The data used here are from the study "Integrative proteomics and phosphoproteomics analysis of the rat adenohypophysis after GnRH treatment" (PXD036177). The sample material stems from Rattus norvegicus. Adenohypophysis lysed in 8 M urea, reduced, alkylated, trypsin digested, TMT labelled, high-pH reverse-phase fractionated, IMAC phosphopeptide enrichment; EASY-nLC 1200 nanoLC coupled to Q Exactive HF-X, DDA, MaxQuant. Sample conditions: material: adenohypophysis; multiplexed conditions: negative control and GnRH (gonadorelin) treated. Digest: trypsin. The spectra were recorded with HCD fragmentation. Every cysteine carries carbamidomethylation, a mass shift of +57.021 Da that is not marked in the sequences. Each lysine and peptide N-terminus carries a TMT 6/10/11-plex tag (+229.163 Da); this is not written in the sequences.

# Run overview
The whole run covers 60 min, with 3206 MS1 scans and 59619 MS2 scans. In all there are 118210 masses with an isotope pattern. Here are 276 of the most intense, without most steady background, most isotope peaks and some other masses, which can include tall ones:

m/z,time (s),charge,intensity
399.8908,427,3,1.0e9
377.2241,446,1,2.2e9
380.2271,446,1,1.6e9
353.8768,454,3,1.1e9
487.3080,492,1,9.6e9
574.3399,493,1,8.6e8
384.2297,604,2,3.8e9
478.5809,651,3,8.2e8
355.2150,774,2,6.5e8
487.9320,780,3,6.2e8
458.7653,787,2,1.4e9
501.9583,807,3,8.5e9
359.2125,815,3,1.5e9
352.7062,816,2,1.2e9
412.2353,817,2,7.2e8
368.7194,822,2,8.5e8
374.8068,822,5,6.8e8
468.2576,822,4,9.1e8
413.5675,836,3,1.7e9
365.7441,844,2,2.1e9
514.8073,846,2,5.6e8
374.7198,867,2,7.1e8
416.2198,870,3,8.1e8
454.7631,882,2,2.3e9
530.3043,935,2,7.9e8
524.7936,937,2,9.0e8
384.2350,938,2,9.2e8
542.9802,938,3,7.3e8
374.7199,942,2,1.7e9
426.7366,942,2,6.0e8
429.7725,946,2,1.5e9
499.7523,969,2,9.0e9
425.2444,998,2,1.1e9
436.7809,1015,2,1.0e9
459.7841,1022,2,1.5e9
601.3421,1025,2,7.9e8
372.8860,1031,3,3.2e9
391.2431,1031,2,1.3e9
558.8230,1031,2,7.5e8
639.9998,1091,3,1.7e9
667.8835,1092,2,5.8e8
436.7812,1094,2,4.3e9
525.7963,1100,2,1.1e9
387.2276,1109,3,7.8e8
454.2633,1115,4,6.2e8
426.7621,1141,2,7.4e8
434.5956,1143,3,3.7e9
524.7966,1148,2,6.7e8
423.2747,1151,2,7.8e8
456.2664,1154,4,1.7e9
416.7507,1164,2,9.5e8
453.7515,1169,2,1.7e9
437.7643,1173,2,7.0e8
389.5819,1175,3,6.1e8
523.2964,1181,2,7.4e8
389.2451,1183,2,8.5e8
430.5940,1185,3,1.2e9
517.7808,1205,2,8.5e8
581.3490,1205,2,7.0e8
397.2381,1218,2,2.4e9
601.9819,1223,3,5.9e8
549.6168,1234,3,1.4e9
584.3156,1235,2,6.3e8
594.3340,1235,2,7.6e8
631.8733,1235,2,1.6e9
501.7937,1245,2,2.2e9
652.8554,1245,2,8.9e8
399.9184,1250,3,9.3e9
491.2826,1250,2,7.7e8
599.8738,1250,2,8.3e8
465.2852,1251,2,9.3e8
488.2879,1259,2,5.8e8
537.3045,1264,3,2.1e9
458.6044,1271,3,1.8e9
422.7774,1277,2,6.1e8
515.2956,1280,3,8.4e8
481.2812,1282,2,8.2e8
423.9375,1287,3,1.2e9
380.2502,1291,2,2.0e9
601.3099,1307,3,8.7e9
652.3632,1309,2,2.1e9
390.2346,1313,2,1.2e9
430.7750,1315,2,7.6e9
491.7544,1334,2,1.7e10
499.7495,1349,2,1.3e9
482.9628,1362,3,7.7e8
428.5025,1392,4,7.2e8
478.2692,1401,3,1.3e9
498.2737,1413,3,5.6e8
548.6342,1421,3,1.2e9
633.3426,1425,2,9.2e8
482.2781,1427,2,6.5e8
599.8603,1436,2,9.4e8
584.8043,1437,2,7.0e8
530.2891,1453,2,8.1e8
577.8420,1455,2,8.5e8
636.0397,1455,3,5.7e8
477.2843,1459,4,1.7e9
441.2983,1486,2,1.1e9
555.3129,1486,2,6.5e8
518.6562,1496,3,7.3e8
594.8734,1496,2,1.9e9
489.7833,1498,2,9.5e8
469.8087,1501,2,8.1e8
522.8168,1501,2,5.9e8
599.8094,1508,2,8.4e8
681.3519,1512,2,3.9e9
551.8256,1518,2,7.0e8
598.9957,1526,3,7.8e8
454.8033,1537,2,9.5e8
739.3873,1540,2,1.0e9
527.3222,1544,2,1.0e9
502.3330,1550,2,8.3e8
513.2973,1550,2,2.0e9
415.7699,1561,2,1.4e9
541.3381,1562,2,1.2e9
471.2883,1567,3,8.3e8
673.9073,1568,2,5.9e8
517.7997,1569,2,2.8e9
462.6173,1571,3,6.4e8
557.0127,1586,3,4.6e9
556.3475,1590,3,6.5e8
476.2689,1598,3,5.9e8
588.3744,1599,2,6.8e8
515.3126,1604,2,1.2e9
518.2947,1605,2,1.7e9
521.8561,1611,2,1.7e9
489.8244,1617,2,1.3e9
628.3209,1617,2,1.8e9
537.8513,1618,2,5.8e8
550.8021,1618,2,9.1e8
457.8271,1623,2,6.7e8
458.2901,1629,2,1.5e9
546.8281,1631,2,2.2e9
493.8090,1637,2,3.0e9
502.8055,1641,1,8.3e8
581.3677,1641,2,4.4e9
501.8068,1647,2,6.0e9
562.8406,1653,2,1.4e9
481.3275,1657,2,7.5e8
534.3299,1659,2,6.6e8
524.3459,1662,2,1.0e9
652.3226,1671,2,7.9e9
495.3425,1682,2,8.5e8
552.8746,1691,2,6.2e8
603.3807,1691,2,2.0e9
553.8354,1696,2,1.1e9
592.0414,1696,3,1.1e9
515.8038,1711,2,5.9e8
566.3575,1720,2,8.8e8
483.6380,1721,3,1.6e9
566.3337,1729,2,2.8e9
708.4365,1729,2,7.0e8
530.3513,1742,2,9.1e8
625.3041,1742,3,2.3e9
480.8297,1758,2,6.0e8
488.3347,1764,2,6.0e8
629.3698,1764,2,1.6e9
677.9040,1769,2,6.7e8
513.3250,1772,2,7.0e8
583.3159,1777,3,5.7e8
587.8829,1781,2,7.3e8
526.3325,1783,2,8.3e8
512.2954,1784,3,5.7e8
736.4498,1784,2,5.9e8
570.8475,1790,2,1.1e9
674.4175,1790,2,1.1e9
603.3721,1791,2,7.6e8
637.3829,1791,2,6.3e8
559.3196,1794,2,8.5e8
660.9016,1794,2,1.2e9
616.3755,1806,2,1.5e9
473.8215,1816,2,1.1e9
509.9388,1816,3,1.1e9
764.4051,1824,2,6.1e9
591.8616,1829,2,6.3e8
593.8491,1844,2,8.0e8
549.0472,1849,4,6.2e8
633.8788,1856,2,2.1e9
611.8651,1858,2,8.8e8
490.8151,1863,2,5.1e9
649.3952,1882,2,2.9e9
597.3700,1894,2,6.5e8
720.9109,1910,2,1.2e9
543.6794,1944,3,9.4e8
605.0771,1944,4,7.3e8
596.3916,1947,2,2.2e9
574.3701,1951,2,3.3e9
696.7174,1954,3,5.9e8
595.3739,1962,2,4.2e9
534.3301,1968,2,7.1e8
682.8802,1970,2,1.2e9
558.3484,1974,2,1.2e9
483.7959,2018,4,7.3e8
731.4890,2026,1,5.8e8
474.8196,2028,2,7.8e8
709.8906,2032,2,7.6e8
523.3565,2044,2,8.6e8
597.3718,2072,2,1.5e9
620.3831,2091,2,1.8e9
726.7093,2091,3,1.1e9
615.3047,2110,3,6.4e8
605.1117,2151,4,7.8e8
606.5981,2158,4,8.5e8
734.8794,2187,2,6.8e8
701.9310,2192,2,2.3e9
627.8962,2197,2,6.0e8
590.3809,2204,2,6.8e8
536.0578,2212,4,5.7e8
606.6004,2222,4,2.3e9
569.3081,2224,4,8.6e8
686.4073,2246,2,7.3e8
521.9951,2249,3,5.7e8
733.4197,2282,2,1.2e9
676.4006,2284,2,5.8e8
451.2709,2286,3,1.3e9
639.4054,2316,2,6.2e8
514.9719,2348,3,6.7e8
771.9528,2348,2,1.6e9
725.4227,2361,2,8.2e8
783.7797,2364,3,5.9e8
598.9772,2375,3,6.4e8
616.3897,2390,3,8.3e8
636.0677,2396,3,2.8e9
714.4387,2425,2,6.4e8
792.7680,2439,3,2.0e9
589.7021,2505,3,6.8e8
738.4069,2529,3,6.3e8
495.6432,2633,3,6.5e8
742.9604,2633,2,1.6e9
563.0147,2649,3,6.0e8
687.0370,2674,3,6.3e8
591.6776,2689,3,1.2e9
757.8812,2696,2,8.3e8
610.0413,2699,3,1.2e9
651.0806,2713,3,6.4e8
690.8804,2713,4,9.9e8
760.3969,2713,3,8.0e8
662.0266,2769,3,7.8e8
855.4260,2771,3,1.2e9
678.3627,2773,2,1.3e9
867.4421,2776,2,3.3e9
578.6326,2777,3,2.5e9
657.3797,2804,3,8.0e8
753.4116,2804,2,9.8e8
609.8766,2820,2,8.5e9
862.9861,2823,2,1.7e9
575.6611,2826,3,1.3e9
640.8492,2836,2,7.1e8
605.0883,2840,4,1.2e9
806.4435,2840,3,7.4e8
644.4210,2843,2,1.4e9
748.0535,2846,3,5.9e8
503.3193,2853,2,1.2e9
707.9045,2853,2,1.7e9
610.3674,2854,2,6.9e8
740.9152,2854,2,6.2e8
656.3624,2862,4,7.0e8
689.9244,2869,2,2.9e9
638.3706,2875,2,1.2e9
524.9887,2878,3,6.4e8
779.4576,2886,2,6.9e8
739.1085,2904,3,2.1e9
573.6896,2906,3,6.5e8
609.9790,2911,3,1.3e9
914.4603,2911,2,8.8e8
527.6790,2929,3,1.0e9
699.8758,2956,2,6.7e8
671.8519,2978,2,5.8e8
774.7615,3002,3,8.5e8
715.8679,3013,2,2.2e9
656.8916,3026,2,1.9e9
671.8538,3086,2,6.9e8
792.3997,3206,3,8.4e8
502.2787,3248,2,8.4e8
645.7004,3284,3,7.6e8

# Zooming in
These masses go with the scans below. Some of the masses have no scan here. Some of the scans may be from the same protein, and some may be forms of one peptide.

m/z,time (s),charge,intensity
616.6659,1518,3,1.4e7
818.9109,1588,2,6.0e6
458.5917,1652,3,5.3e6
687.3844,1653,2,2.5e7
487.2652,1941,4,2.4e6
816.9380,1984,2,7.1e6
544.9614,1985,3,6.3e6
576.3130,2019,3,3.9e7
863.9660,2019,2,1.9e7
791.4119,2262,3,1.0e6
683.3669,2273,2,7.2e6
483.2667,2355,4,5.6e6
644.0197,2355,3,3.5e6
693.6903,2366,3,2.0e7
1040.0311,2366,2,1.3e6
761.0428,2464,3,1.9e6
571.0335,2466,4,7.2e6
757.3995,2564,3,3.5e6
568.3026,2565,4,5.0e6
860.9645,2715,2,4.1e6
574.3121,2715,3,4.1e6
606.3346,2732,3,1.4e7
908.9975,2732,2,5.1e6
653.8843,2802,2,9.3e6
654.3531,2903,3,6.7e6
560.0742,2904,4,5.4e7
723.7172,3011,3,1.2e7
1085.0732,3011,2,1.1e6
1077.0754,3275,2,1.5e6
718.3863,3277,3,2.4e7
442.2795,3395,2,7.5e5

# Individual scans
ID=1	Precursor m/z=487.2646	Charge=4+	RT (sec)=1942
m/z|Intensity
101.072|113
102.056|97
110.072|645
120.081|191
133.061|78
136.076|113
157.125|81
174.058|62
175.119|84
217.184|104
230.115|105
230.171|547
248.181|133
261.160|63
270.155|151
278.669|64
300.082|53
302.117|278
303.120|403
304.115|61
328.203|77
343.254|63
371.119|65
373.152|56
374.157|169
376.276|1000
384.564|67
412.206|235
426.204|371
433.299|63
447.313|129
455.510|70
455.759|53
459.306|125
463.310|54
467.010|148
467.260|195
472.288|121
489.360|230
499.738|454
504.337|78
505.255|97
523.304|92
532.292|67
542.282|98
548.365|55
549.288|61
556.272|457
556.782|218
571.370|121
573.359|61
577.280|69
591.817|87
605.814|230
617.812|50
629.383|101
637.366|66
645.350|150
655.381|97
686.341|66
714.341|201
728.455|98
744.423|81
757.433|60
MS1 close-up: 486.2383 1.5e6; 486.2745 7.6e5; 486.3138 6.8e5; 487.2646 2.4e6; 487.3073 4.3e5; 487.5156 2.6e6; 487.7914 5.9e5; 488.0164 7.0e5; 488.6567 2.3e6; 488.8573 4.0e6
Top candidate: EW[+31.9898]HHFLVVNM[+15.9949]K
Assignment confidence: 90%
Also possible: nothing close
From: Phosphatidylethanolamine-binding protein 1 (Pebp1, P31044)
Interpreted peaks: y1 at 376.276, y2 at 523.304, b2 at 577.280, b3 at 714.341, b4²⁺ at 426.204, b5²⁺ at 499.738, b6²⁺ at 556.272, b7²⁺ at 605.814, y3-CH4SO at 573.359, a2 at 549.288, a3 at 686.341, E immonium at 102.056, H immonium at 110.072, F immonium at 120.081, tag ion at 230.171

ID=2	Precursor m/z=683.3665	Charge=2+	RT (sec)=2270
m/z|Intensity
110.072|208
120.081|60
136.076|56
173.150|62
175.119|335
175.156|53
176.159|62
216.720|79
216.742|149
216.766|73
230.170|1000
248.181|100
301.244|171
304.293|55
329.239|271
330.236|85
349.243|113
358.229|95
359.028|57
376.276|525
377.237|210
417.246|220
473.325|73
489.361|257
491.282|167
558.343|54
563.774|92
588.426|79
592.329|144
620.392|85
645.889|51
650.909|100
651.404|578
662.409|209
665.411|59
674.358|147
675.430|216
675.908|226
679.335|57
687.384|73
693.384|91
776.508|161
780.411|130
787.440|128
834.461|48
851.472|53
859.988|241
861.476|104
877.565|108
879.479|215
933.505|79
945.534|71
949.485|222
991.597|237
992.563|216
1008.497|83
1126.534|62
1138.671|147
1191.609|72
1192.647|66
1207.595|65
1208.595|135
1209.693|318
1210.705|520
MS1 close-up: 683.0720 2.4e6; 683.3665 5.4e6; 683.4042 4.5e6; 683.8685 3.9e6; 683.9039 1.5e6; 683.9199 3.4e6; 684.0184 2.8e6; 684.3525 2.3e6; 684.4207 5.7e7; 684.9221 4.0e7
Top candidate: QLSEFDIER
Assignment confidence: 99%
Also possible: nothing close
From: CTTNBP2 N-terminal like (Cttnbp2nl, A0ABK0LXY2)
Interpreted peaks: y1 at 175.119, y3 at 417.246, y5 at 679.335, y8 at 1008.497, b1 at 358.229, b3 at 558.343, b4 at 687.384, b5 at 834.461, b6 at 949.485, b8 at 1191.609, a1 at 330.236, p-H2O²⁺ at 674.358, F immonium at 120.081, tag ion at 230.170

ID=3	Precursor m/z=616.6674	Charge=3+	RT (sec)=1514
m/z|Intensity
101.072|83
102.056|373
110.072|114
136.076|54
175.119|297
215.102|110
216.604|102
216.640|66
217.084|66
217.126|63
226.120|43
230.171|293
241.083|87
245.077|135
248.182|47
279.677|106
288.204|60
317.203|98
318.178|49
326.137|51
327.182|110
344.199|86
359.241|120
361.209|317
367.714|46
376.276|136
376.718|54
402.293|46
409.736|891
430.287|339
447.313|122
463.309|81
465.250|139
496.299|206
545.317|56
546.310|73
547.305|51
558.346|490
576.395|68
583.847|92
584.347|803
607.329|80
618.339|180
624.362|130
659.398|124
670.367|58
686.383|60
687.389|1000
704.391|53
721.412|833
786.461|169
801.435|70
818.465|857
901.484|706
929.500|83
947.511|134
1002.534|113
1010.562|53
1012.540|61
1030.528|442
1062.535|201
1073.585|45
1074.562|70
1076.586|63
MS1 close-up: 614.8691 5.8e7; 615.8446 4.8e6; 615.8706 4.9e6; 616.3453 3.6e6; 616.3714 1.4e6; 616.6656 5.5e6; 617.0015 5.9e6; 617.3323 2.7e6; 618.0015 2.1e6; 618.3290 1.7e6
Top candidate: SLQEVDEPPQHALR
Assignment confidence: 99%
Also possible: nothing close
From: Phosphatidylethanolamine-binding protein 1 (Pebp1, P31044)
Interpreted peaks: y1 at 175.119, y2 at 288.204, y3 at 359.241, y4 at 496.299, y5 at 624.362, y6 at 721.412, y6²⁺ at 361.209, y7 at 818.465, y7²⁺ at 409.736, y8 at 947.511, y9 at 1062.535, b1 at 317.203, b2 at 430.287, b3 at 558.346, b4 at 687.389, b5 at 786.461, b6 at 901.484, b7 at 1030.528, y5-NH3 at 607.329, y6-NH3 at 704.391, y7-NH3 at 801.435, y8-H2O at 929.500, y8-H2O²⁺ at 465.250, b4-NH3 at 670.367, a2 at 402.293, a4 at 659.398, a7 at 1002.534, internal VD at 215.102, internal DE-CO at 217.084, internal PQ at 226.120, internal DE at 245.077, Q immonium at 101.072, E immonium at 102.056, H immonium at 110.072, tag ion at 230.171

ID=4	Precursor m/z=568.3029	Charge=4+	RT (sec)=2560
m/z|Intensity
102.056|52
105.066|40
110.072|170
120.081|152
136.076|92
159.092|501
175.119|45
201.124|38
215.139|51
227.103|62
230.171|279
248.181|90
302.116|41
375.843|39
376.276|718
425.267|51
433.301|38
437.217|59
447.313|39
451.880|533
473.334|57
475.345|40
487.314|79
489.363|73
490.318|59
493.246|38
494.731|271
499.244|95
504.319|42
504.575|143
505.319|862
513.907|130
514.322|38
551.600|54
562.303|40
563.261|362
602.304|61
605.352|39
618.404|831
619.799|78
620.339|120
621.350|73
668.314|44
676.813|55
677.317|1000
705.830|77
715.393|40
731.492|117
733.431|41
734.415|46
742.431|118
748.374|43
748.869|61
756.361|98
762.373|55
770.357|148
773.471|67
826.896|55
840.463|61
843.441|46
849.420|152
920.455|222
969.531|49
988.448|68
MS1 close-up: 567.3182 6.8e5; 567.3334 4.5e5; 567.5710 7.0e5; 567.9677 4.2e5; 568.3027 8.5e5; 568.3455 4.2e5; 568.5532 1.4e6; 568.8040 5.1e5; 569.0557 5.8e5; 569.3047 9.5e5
Top candidate: ERDQDDHIDWLLEK
Assignment confidence: 99%
Also possible: nothing close
From: Vacuolar protein sorting-associated protein 41 homolog (Vps41, A0A8I5ZWM9)
Interpreted peaks: y1 at 376.276, y2 at 505.319, y3 at 618.404, y4 at 731.492, b5²⁺ at 437.217, b6 at 988.448, b6²⁺ at 494.731, b7²⁺ at 563.261, b7³⁺ at 375.843, b8²⁺ at 619.799, b9²⁺ at 677.317, b9³⁺ at 451.880, b10²⁺ at 770.357, b10³⁺ at 513.907, b11²⁺ at 826.896, b11³⁺ at 551.600, b9-H2O²⁺ at 668.314, internal DW at 302.116, E immonium at 102.056, H immonium at 110.072, W immonium at 159.092, tag ion at 230.171

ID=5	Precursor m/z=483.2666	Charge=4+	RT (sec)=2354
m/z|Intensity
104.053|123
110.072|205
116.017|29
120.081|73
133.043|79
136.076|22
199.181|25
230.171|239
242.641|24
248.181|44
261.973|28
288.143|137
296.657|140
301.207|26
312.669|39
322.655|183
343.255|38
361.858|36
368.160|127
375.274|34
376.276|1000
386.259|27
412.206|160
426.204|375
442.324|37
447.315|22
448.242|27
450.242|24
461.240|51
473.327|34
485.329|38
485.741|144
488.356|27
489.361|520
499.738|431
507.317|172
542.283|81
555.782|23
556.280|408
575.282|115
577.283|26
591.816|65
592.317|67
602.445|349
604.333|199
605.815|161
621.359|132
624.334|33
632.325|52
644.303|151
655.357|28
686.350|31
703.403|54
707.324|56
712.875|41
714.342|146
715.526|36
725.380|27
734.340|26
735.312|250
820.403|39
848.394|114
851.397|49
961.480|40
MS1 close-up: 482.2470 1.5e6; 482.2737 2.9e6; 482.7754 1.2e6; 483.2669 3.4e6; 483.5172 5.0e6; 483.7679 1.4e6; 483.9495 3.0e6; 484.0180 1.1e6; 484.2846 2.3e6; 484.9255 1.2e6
Compared with scan 1, this peptide measures about 15.99 Da lighter. Shared peaks include scan 1's b2, b3, b4²⁺, b5²⁺, b6²⁺, b7²⁺ and y1. Moved by the same mass: scan 1's y2 to 507.317.
Top candidate: EW[+31.9898]HHFLVVNMK
Assignment confidence: 85%
Also possible: nothing close
From: Phosphatidylethanolamine-binding protein 1 (Pebp1, P31044)
Interpreted peaks: y1 at 376.276, y2 at 507.317, y3 at 621.359, b2 at 577.283, b3 at 714.342, b4 at 851.397, b4²⁺ at 426.204, b5²⁺ at 499.738, b6²⁺ at 556.280, b7²⁺ at 605.815, y3-NH3 at 604.333, y4-NH3 at 703.403, a3 at 686.350, M immonium at 104.053, H immonium at 110.072, F immonium at 120.081, tag ion at 230.171

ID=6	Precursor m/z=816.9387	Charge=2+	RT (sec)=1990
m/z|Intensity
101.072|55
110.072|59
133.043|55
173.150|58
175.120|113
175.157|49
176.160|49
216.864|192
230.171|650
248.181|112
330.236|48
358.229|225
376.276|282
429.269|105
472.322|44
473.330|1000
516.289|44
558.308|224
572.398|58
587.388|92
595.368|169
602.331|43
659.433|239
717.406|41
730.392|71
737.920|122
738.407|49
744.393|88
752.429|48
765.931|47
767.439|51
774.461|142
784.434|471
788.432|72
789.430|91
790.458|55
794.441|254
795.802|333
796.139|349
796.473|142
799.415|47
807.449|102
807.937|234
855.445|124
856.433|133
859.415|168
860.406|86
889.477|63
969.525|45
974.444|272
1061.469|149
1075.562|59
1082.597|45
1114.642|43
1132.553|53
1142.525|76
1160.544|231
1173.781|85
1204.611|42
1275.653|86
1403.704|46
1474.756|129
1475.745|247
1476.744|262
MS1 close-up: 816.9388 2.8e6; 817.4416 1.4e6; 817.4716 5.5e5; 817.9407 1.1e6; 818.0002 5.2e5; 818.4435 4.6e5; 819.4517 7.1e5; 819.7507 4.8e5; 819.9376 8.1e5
Top candidate: QAEWDDSVPK
Assignment confidence: 99%
Also possible: nothing close
From: Phosphatidylethanolamine-binding protein 1 (Pebp1, P31044)
Interpreted peaks: y1 at 376.276, y2 at 473.330, y3 at 572.398, y4 at 659.433, y5 at 774.461, y6 at 889.477, y7 at 1075.562, y8 at 1204.611, y9 at 1275.653, b1 at 358.229, b2 at 429.269, b3 at 558.308, b4 at 744.393, b5 at 859.415, b6 at 974.444, b7 at 1061.469, b8 at 1160.544, b8-H2O at 1142.525, a1 at 330.236, a8 at 1132.553, p-H2O²⁺ at 807.937, Q immonium at 101.072, tag ion at 230.171

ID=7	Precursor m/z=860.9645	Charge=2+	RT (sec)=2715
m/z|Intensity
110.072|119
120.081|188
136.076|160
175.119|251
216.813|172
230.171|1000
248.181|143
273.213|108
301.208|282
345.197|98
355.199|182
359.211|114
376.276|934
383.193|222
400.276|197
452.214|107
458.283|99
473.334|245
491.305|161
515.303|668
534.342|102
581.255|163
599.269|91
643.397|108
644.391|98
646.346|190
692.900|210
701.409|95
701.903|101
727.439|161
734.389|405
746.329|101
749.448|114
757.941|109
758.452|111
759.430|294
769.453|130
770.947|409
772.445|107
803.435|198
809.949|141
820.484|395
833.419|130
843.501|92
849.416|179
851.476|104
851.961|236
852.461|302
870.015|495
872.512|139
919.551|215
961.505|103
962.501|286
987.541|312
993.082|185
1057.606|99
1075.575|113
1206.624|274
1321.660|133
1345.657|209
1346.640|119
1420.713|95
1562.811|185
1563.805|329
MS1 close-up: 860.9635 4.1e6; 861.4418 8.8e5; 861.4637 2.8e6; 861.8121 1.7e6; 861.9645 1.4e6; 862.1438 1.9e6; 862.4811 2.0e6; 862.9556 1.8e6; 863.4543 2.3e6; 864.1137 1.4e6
Top candidate: AVDMLLDNEDK
Assignment confidence: 99%
Also possible: nothing close
From: Vacuolar protein sorting-associated protein 41 homolog (Vps41, A0A8I5ZWM9)
Interpreted peaks: y1 at 376.276, y2 at 491.305, y4 at 734.389, y5 at 849.416, y6 at 962.501, y7 at 1075.575, y8 at 1206.624, y9 at 1321.660, y10 at 1420.713, b1 at 301.208, b2 at 400.276, b3 at 515.303, b4 at 646.346, b5 at 759.430, b6 at 872.512, b7 at 987.541, b10 at 1345.657, a1 at 273.213, p-H2O²⁺ at 851.961, tag ion at 230.171, p-H2O²⁺ iso1 at 852.461

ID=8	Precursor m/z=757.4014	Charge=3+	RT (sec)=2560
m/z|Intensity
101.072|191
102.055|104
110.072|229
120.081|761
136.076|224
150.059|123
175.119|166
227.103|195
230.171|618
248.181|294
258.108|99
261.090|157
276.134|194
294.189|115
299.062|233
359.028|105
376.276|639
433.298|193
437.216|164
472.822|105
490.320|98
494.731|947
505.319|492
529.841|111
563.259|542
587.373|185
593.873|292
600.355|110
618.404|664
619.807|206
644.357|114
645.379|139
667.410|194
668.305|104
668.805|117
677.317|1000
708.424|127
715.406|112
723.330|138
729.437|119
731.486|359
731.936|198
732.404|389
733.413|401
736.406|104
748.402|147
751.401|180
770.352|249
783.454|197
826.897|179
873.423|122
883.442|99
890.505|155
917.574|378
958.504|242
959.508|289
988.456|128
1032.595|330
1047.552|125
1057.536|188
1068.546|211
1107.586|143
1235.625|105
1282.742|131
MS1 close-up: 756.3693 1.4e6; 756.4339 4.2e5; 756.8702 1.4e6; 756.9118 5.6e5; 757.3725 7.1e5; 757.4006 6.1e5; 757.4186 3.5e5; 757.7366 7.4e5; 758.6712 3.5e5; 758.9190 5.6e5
The same neutral mass as scan 4, at another charge and at about the same time. Shared peaks include scan 4's b8²⁺, b9²⁺, b10²⁺, b11²⁺, y1, y2, y3 and y4.
Top candidate: ERDQDDHIDWLLEK
Assignment confidence: 99%
Also possible: nothing close
From: Vacuolar protein sorting-associated protein 41 homolog (Vps41, A0A8I5ZWM9)
Interpreted peaks: y1 at 376.276, y2 at 505.319, y3 at 618.404, y4 at 731.486, y5 at 917.574, y6 at 1032.595, y8 at 1282.742, b5 at 873.423, b5²⁺ at 437.216, b6 at 988.456, b6²⁺ at 494.731, b7²⁺ at 563.259, b8²⁺ at 619.807, b9²⁺ at 677.317, b10²⁺ at 770.352, b11²⁺ at 826.897, b12²⁺ at 883.442, b9-H2O²⁺ at 668.305, b9-NH3²⁺ at 668.805, p-H2O³⁺ at 751.401, Q immonium at 101.072, E immonium at 102.055, H immonium at 110.072, tag ion at 230.171

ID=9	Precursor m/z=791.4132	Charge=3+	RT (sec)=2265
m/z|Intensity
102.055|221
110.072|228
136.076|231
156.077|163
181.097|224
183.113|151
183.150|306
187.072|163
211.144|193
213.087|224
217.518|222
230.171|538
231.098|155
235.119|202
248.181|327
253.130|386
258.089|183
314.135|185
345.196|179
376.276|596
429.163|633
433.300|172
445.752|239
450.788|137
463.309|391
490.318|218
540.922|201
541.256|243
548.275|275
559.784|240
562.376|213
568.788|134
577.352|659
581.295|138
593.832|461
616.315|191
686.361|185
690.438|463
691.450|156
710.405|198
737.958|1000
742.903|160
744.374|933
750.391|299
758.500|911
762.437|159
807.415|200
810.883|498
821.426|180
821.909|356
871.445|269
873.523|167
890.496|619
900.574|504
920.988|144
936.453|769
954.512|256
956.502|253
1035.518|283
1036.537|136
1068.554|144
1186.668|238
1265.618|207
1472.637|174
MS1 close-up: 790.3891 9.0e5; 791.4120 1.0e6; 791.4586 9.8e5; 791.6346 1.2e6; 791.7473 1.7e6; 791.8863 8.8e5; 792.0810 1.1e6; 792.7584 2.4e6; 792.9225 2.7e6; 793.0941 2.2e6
Top candidate: EQEQPLNCDEPILSNK
Assignment confidence: 99%
Also possible: nothing close
From: Phosphatidylethanolamine-binding protein 1 (Pebp1, P31044)
Interpreted peaks: y1 at 376.276, y2 at 490.318, y3 at 577.352, y4 at 690.438, y6 at 900.574, y6²⁺ at 450.788, b3 at 616.315, b4 at 744.374, b6 at 954.512, b7 at 1068.554, E immonium at 102.055, tag ion at 230.171

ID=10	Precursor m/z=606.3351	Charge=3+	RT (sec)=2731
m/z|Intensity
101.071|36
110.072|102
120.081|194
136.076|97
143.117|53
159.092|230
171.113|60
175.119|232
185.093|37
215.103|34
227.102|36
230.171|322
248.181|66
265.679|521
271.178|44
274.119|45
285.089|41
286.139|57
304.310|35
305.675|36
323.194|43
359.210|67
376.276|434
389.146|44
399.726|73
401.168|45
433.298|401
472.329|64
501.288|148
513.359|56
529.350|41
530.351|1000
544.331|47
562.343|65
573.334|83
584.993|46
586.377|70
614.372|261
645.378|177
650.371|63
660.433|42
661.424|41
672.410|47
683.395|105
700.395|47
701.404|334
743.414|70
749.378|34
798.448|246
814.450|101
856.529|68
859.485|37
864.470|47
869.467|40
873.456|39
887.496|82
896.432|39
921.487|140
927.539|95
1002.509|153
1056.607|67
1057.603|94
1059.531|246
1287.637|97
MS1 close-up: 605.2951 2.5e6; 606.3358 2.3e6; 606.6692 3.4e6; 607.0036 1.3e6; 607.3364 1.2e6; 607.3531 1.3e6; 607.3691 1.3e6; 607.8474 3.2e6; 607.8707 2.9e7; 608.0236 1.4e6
Top candidate: PSSISWDGLDPGK
Assignment confidence: 99%
Also possible: nothing close
From: Phosphatidylethanolamine-binding protein 1 (Pebp1, P31044)
Interpreted peaks: y1 at 376.276, y2 at 433.298, y3 at 530.351, y3²⁺ at 265.679, y4 at 645.378, y4²⁺ at 323.194, b3 at 501.288, b4 at 614.372, b5 at 701.404, b7 at 1002.509, b8 at 1059.531, b10 at 1287.637, b5-H2O at 683.395, b6-H2O at 869.467, a4 at 586.377, internal GL-CO at 143.117, internal GL at 171.113, internal SW at 274.119, internal DGL at 286.139, internal SWD at 389.146, internal DGLD at 401.168, W immonium at 159.092, tag ion at 230.171

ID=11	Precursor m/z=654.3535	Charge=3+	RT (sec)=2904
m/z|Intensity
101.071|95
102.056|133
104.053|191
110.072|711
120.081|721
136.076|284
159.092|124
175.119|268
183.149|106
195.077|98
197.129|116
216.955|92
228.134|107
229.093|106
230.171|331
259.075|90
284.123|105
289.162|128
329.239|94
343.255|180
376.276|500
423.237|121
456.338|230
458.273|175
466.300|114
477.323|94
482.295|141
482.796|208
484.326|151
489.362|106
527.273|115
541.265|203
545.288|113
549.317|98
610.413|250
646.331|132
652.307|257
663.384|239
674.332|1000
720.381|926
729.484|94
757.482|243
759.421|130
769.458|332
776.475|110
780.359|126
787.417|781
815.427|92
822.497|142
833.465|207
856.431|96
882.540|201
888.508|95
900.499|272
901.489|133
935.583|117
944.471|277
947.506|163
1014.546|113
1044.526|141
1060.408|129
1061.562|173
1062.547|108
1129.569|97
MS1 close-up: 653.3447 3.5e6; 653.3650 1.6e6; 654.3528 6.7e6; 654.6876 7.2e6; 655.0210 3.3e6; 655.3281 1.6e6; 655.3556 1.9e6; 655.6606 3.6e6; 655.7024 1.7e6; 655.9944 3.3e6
Top candidate: NNSELLNNLGNFINR
Assignment confidence: 99%
Also possible: nothing close
From: Methionine--tRNA ligase, cytoplasmic (Mars1, D3Z941)
Interpreted peaks: y1 at 175.119, y2 at 289.162, y4 at 549.317, y6 at 720.381, y7 at 833.465, y8 at 947.506, y9 at 1061.562, b3 at 545.288, b4 at 674.332, b5 at 787.417, b6 at 900.499, b7 at 1014.546, y5-NH3 at 646.331, y9-NH3 at 1044.526, b3-H2O at 527.273, a5 at 759.421, E immonium at 102.056, F immonium at 120.081, tag ion at 230.171

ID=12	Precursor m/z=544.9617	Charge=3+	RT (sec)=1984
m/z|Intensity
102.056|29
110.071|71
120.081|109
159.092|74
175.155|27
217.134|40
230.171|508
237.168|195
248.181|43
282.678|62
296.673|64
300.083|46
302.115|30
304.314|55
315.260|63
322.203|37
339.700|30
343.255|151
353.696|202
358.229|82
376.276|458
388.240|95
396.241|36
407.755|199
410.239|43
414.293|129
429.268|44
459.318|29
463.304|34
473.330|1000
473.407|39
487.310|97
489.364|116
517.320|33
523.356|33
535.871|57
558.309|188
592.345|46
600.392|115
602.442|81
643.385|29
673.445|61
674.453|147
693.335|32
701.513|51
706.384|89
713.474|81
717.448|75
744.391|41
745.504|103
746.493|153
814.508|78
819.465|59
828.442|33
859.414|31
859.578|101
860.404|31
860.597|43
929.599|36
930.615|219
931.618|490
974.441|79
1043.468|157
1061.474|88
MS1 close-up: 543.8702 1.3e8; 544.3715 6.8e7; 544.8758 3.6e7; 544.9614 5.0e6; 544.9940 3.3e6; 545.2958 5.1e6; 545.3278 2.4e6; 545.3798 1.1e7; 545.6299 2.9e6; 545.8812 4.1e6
Same neutral mass as scan 6, at another charge and at about the same time. Shared peaks include scan 6's b2, b3, b4, b5, b6, b7, y1 and y2.
Top candidate: QAEWDDSVPK
Assignment confidence: 99%
Also possible: nothing close
From: Phosphatidylethanolamine-binding protein 1 (Pebp1, P31044)
Interpreted peaks: y1 at 376.276, y2 at 473.330, y2²⁺ at 237.168, b1 at 358.229, b2 at 429.268, b3 at 558.309, b4 at 744.391, b5 at 859.414, b6 at 974.441, b7 at 1061.474, b7-H2O at 1043.468, E immonium at 102.056, W immonium at 159.092, tag ion at 230.171

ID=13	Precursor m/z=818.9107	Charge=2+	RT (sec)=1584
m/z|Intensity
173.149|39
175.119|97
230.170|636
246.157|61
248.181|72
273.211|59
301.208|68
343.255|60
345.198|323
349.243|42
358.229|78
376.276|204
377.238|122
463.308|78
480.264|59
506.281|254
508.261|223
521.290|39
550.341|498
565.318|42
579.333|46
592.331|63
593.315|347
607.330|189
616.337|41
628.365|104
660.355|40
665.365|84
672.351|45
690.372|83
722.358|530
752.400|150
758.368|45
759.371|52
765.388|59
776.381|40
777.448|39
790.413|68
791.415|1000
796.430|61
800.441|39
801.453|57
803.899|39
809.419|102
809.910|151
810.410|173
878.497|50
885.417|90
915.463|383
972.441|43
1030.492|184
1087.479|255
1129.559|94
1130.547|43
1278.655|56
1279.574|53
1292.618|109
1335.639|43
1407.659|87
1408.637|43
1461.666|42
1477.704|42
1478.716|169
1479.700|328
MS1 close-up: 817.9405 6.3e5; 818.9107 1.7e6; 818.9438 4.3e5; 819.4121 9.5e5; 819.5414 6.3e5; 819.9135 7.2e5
Top candidate: DYVDYSDSSK
Assignment confidence: 99%
Also possible: nothing close
From: H/ACA ribonucleoprotein complex subunit DKC1 (Dkc1, P40615)
Interpreted peaks: y1 at 376.276, y2 at 463.308, y3 at 550.341, y4 at 665.365, y5 at 752.400, y6 at 915.463, y7 at 1030.492, y8 at 1129.559, y9 at 1292.618, b1 at 345.198, b2 at 508.261, b3 at 607.330, b4 at 722.358, b5 at 885.417, b7 at 1087.479, a2 at 480.264, a3 at 579.333, p-H2O²⁺ at 809.910, tag ion at 230.170, p-H2O²⁺ iso1 at 810.410

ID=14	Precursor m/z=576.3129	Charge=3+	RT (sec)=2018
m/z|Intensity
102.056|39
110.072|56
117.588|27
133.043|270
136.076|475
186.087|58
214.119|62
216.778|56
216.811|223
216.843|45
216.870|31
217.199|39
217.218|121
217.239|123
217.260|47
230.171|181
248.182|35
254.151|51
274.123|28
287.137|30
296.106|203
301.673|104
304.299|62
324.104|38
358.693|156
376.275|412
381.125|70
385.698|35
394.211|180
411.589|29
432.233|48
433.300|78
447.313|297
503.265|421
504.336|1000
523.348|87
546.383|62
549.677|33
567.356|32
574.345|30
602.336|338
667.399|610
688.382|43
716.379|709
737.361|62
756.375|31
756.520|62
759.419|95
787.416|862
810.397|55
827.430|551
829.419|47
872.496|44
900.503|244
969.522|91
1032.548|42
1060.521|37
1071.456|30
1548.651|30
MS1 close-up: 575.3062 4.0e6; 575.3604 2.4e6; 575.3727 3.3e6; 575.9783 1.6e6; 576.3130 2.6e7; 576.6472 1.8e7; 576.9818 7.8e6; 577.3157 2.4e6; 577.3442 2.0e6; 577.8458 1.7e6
Top candidate: DSAVNAICYGAK
Assignment confidence: 99%
Also possible: nothing close
From: H/ACA ribonucleoprotein complex subunit DKC1 (Dkc1, P40615)
Interpreted peaks: y1 at 376.275, y2 at 447.313, y3 at 504.336, y4 at 667.399, y5 at 827.430, b2 at 432.233, b3 at 503.265, b4 at 602.336, b5 at 716.379, b6 at 787.416, b7 at 900.503, y5-NH3 at 810.397, a5 at 688.382, a6 at 759.419, internal NA at 186.087, internal VN at 214.119, internal IC at 274.123, internal CY-CO at 296.106, internal CY at 324.104, internal CYG at 381.125, C(cam) immonium at 133.043, Y immonium at 136.076, tag ion at 230.171

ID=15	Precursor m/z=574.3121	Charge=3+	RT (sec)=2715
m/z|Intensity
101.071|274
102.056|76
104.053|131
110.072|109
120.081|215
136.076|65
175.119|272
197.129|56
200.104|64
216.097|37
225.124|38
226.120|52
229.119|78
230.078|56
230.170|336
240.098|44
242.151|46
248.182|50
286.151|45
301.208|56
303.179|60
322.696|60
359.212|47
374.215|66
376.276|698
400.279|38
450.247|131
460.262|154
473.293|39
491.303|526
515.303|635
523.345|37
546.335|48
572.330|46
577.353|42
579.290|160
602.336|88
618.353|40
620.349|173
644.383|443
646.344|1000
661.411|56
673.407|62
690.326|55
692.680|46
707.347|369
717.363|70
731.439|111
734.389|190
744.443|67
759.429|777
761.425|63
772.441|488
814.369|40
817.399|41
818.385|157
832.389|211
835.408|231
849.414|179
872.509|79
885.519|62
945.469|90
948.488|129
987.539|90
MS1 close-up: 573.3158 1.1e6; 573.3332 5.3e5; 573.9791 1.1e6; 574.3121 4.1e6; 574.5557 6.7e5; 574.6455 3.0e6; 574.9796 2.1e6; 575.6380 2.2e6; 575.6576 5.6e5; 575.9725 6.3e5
Same neutral mass as scan 7, at another charge and at about the same time. The peaks in common include that scan's b4, b5, b6, b7, y1, y2, y4 and y5.
Top candidate: AVDMLLDNEDK
Assignment confidence: 99%
Also possible: nothing close
From: Vacuolar protein sorting-associated protein 41 homolog (Vps41, A0A8I5ZWM9)
Interpreted peaks: y1 at 376.276, y2 at 491.303, y3 at 620.349, y4 at 734.389, y5 at 849.414, b1 at 301.208, b2 at 400.279, b3 at 515.303, b4 at 646.344, b5 at 759.429, b6 at 872.509, b7 at 987.539, y2-H2O at 473.293, y3-H2O at 602.336, y4-NH3 at 717.363, y5-NH3 at 832.389, y6-NH3 at 945.469, a4 at 618.353, internal LD at 229.119, internal DN at 230.078, E immonium at 102.056, M immonium at 104.053, tag ion at 230.170

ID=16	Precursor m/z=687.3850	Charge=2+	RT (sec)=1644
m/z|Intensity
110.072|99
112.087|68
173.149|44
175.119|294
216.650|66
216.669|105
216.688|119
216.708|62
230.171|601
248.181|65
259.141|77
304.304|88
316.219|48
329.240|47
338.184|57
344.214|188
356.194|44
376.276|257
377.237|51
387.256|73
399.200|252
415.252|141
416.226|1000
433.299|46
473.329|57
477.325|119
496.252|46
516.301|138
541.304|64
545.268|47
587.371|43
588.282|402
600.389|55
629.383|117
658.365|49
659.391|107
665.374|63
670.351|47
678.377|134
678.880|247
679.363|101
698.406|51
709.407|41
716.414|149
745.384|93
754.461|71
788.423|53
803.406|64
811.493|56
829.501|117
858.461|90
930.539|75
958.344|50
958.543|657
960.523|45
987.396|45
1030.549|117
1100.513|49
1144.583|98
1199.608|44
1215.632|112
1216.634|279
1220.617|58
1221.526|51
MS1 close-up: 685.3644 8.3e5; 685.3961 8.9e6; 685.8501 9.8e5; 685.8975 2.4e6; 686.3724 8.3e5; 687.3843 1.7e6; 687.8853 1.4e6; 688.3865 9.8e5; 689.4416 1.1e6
Top candidate: NATLSLEPGSR
Assignment confidence: 99%
Also possible: nothing close
From: Acyl-coenzyme A thioesterase 2, mitochondrial (Acot2, O55171)
Interpreted peaks: y1 at 175.119, y4 at 416.226, y5 at 545.268, y7 at 745.384, y8 at 858.461, y10 at 1030.549, b1 at 344.214, b2 at 415.252, b3 at 516.301, b4 at 629.383, b5 at 716.414, b6 at 829.501, b7 at 958.543, y4-NH3 at 399.200, b5-H2O at 698.406, b6-H2O at 811.493, a1 at 316.219, a2 at 387.256, p-H2O²⁺ at 678.377, R-NH3 immonium at 112.087, tag ion at 230.171

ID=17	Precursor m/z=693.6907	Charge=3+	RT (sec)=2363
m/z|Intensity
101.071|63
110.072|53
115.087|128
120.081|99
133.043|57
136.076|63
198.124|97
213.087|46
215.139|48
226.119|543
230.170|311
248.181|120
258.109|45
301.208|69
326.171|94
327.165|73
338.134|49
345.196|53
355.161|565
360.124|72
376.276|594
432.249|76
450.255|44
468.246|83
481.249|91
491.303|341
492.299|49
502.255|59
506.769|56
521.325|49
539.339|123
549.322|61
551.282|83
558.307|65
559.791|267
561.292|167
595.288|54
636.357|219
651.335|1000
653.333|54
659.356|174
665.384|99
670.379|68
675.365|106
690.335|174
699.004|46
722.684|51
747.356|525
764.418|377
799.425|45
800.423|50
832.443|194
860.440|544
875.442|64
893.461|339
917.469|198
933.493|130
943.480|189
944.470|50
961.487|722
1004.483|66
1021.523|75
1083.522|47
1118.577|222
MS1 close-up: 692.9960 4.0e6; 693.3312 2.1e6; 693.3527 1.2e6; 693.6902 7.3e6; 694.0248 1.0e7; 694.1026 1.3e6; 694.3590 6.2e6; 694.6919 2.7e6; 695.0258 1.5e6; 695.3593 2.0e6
Top candidate: AMEEGLTPQEICDK
Assignment confidence: 99%
Also possible: nothing close
From: Methionine--tRNA ligase, cytoplasmic (Mars1, D3Z941)
Interpreted peaks: y1 at 376.276, y2 at 491.303, y3 at 651.335, y3²⁺ at 326.171, y4 at 764.418, y5 at 893.461, y6 at 1021.523, y7 at 1118.577, y7²⁺ at 559.791, b1 at 301.208, b2 at 432.249, b3 at 561.292, b4 at 690.335, b5 at 747.356, b6 at 860.440, b7 at 961.487, y6-H2O²⁺ at 502.255, y7-NH3²⁺ at 551.282, b7-H2O at 943.480, a6 at 832.443, a7 at 933.493, internal PQ-CO at 198.124, internal LT at 215.139, internal PQ at 226.119, internal QE at 258.109, internal TPQ at 327.165, internal PQE at 355.161, internal PQEI at 468.246, Q immonium at 101.071, C(cam) immonium at 133.043, tag ion at 230.170

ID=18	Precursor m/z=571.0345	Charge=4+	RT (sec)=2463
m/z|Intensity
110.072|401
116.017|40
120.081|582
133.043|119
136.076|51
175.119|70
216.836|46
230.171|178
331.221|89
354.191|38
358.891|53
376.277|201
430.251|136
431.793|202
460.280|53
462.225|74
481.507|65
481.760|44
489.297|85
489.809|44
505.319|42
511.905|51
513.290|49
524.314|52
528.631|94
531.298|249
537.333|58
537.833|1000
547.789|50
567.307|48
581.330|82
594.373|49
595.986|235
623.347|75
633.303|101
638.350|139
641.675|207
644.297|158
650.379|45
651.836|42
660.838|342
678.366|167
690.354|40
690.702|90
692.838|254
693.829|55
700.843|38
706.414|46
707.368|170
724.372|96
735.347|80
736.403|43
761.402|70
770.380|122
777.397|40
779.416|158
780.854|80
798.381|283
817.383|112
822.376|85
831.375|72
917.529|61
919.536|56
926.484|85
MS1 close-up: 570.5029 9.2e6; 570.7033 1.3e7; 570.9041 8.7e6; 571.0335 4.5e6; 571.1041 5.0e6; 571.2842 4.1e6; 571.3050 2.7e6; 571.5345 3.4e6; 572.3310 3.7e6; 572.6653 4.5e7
Top candidate: FFGGCVPEM[+15.9949]VLTHDDRR
Assignment confidence: 99%
Also possible: nothing close
From: Methionine--tRNA ligase, cytoplasmic (Mars1, D3Z941)
Interpreted peaks: y1 at 175.119, y2 at 331.221, y11²⁺ at 692.838, y11³⁺ at 462.225, y13²⁺ at 822.376, b2 at 524.314, b3 at 581.330, b4 at 638.350, b5 at 798.381, y11-CH4SO²⁺ at 660.838, H immonium at 110.072, F immonium at 120.081, C(cam) immonium at 133.043, tag ion at 230.171

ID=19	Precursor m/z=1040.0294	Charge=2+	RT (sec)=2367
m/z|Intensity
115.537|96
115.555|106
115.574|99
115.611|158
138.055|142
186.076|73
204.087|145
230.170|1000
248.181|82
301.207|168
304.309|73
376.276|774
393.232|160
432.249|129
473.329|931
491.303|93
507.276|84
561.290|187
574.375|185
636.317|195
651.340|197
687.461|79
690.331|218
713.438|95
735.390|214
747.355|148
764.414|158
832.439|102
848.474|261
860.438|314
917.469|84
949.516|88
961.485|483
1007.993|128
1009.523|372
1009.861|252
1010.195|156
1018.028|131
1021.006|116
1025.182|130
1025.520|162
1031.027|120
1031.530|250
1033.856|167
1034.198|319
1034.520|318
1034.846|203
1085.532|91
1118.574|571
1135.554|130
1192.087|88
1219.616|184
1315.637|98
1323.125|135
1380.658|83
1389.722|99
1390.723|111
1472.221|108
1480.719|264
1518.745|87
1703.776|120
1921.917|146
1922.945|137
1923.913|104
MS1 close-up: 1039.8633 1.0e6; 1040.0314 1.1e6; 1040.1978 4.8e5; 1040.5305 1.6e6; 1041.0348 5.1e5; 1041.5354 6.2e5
Same neutral mass as scan 17, at another charge and at about the same time. The peaks in common include scan 17's b5, b6, b7, y1, y2, y3, y4 and y7.
Top candidate: AMEEGLTPQEICDK
Assignment confidence: 99%
Also possible: nothing close
From: Methionine--tRNA ligase, cytoplasmic (Mars1, D3Z941)
Interpreted peaks: y1 at 376.276, y2 at 491.303, y3 at 651.340, y4 at 764.414, y7 at 1118.574, y8 at 1219.616, y10 at 1389.722, b1 at 301.207, b2 at 432.249, b3 at 561.290, b4 at 690.331, b5 at 747.355, b6 at 860.438, b7 at 961.485, b10 at 1315.637, b13 at 1703.776, a6 at 832.439, p-H2O²⁺ at 1031.027, tag ion at 230.170, p-H2O²⁺ iso1 at 1031.530, y10 iso1 at 1390.723

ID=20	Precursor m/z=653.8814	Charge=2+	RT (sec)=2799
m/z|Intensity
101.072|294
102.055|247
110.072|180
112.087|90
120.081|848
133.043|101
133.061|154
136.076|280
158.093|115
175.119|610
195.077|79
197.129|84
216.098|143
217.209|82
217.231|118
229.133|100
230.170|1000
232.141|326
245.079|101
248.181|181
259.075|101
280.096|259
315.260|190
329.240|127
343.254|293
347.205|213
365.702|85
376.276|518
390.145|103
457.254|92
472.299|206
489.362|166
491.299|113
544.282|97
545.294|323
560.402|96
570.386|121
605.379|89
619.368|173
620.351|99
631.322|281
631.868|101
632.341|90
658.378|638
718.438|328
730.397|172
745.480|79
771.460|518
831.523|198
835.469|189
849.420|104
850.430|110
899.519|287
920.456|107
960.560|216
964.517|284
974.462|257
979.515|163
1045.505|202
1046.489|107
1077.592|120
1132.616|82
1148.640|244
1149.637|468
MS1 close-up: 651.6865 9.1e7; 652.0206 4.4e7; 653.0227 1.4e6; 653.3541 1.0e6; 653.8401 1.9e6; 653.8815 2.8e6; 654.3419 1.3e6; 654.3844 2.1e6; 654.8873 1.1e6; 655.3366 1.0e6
Top candidate: IEFVIETAR
Assignment confidence: 99%
Also possible: nothing close
From: Probable E3 ubiquitin-protein ligase IRF2BPL (Irf2bpl, Q5EIC4)
Interpreted peaks: y1 at 175.119, y3 at 347.205, y7 at 835.469, y8 at 964.517, b1 at 343.254, b2 at 472.299, b3 at 619.368, b4 at 718.438, b5 at 831.523, b6 at 960.560, y1-NH3 at 158.093, y2-NH3 at 229.133, a1 at 315.260, E immonium at 102.055, R-NH3 immonium at 112.087, F immonium at 120.081, tag ion at 230.170

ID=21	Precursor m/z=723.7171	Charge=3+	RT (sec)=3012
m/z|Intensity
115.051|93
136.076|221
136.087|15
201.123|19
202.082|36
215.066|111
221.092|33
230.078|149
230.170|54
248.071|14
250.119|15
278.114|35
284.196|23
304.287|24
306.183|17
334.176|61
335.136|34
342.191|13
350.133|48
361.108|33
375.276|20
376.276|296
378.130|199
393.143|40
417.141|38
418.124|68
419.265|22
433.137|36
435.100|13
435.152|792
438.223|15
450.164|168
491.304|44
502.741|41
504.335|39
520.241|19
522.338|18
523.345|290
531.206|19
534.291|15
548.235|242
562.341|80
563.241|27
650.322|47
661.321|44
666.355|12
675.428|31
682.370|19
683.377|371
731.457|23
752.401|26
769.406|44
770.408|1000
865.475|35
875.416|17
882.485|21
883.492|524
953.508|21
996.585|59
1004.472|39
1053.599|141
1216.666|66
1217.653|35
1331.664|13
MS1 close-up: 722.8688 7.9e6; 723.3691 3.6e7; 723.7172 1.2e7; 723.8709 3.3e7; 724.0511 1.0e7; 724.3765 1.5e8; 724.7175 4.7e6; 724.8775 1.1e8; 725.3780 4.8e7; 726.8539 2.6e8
Top candidate: LM[+15.9949]CPQEIVDYIADK
Assignment confidence: 90%
Also possible: nothing close
From: Acyl carrier protein (Ndufab1, A6I8V9)
Interpreted peaks: y1 at 376.276, y2 at 491.304, y3 at 562.341, y4 at 675.428, y6 at 953.508, b3 at 650.322, b5 at 875.416, b6 at 1004.472, b9 at 1331.664, b4-CH4SO at 683.377, Y immonium at 136.076, tag ion at 230.170

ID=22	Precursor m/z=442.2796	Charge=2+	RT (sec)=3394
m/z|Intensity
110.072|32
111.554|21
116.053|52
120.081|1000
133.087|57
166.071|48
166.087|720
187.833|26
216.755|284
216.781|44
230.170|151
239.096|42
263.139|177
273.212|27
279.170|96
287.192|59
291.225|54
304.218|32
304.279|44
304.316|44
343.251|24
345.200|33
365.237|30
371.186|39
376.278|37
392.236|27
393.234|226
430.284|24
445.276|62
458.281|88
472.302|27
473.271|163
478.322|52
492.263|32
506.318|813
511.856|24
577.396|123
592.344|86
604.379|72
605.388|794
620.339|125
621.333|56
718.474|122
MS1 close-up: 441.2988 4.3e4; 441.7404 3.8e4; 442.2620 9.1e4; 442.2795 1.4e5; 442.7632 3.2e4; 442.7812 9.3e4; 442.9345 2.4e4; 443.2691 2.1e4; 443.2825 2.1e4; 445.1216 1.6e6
Top candidate: none found

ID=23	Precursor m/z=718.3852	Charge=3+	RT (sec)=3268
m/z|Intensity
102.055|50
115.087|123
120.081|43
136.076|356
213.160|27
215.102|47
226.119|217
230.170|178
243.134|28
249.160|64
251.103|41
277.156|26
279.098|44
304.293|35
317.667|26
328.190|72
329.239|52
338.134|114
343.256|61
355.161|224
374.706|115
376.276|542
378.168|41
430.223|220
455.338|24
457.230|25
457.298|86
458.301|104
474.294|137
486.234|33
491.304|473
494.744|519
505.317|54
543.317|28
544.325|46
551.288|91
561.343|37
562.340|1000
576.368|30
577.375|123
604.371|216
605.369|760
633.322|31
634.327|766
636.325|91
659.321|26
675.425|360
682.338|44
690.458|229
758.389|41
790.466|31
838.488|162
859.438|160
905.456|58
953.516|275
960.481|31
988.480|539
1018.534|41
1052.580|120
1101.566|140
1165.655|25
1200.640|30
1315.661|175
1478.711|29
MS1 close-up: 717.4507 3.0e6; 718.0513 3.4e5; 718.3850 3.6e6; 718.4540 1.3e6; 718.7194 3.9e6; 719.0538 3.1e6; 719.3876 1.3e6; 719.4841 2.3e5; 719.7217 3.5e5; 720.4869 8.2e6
Relative to scan 21, this peptide measures about 16.00 Da lighter. Shared peaks include that scan's y1, y2, y3, y4 and y6. Moved by the same mass: that scan's b3 to 634.327, b5 to 859.438, b6 to 988.480, b9 to 1315.661.
Top candidate: LMCPQEIVDYIADK
Assignment confidence: 99%
Also possible: nothing close
From: Acyl carrier protein (Ndufab1, A6I8V9)
Interpreted peaks: y1 at 376.276, y2 at 491.304, y3 at 562.340, y4 at 675.425, y5 at 838.488, y6 at 953.516, y7 at 1052.580, b1 at 343.256, b2 at 474.294, b3 at 634.327, b5 at 859.438, b6 at 988.480, b7 at 1101.566, b8 at 1200.640, b9 at 1315.661, y3-H2O at 544.325, a6 at 960.481, internal IV at 213.160, internal VD at 215.102, internal PQ at 226.119, internal EI at 243.134, internal YI-CO at 249.160, internal DY-CO at 251.103, internal YI at 277.156, internal DY at 279.098, internal IVD at 328.190, internal PQE at 355.161, internal VDY at 378.168, internal EIVD at 457.230, internal PQEIVD at 682.338, E immonium at 102.055, Y immonium at 136.076, tag ion at 230.170

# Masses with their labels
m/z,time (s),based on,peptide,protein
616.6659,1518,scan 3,SLQEVDEPPQHALR,Pebp1
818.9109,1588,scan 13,DYVDYSDSSK,Dkc1
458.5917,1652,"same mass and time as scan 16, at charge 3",NATLSLEPGSR,Acot2
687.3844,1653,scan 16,NATLSLEPGSR,Acot2
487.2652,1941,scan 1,EW[+31.9898]HHFLVVNM[+15.9949]K,Pebp1
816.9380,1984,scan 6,QAEWDDSVPK,Pebp1
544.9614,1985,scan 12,QAEWDDSVPK,Pebp1
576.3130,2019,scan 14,DSAVNAICYGAK,Dkc1
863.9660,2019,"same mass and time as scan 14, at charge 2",DSAVNAICYGAK,Dkc1
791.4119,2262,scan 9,EQEQPLNCDEPILSNK,Pebp1
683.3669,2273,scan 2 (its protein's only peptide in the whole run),QLSEFDIER,Cttnbp2nl (rests on one peptide)
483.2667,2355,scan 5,EW[+31.9898]HHFLVVNMK,Pebp1
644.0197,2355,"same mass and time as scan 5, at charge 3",EW[+31.9898]HHFLVVNMK,Pebp1
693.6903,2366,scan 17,AMEEGLTPQEICDK,Mars1
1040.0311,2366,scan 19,AMEEGLTPQEICDK,Mars1
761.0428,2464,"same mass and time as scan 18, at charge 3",FFGGCVPEM[+15.9949]VLTHDDRR,Mars1
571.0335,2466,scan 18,FFGGCVPEM[+15.9949]VLTHDDRR,Mars1
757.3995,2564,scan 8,ERDQDDHIDWLLEK,Vps41
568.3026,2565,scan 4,ERDQDDHIDWLLEK,Vps41
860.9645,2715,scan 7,AVDMLLDNEDK,Vps41
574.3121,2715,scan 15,AVDMLLDNEDK,Vps41
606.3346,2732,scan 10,PSSISWDGLDPGK,Pebp1
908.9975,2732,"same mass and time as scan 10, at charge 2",PSSISWDGLDPGK,Pebp1
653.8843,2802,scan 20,IEFVIETAR,Irf2bpl
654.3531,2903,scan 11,NNSELLNNLGNFINR,Mars1
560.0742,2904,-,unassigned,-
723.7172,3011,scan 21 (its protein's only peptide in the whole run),LM[+15.9949]CPQEIVDYIADK,Ndufab1 (rests on one peptide)
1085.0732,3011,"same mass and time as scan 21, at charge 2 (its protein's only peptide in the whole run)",LM[+15.9949]CPQEIVDYIADK,Ndufab1 (rests on one peptide)
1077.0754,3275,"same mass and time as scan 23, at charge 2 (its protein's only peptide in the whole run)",LMCPQEIVDYIADK,Ndufab1 (rests on one peptide)
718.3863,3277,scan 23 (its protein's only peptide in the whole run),LMCPQEIVDYIADK,Ndufab1 (rests on one peptide)
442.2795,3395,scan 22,unassigned,-

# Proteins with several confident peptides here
- Scans 1, 3, 5, 6, 9, 10 and 12: 5 peptides of Phosphatidylethanolamine-binding protein 1 (Pebp1, P31044). These scans cover residues 13-26, 50-62, 83-93, 126-141 and 170-179 of its 187 residues.
- Scans 4, 7, 8 and 15: 2 peptides of Vacuolar protein sorting-associated protein 41 homolog (Vps41, A0A8I5ZWM9). These scans cover residues 375-388 and 583-593 of its 870 residues.
- Scans 11, 17, 18 and 19: 3 peptides of Methionine--tRNA ligase, cytoplasmic (Mars1, D3Z941). These scans cover residues 324-337, 644-658 and 666-682 of its 979 residues.
- Scans 13 and 14: 2 peptides of H/ACA ribonucleoprotein complex subunit DKC1 (Dkc1, P40615). These scans cover residues 304-315 and 416-425 of its 509 residues.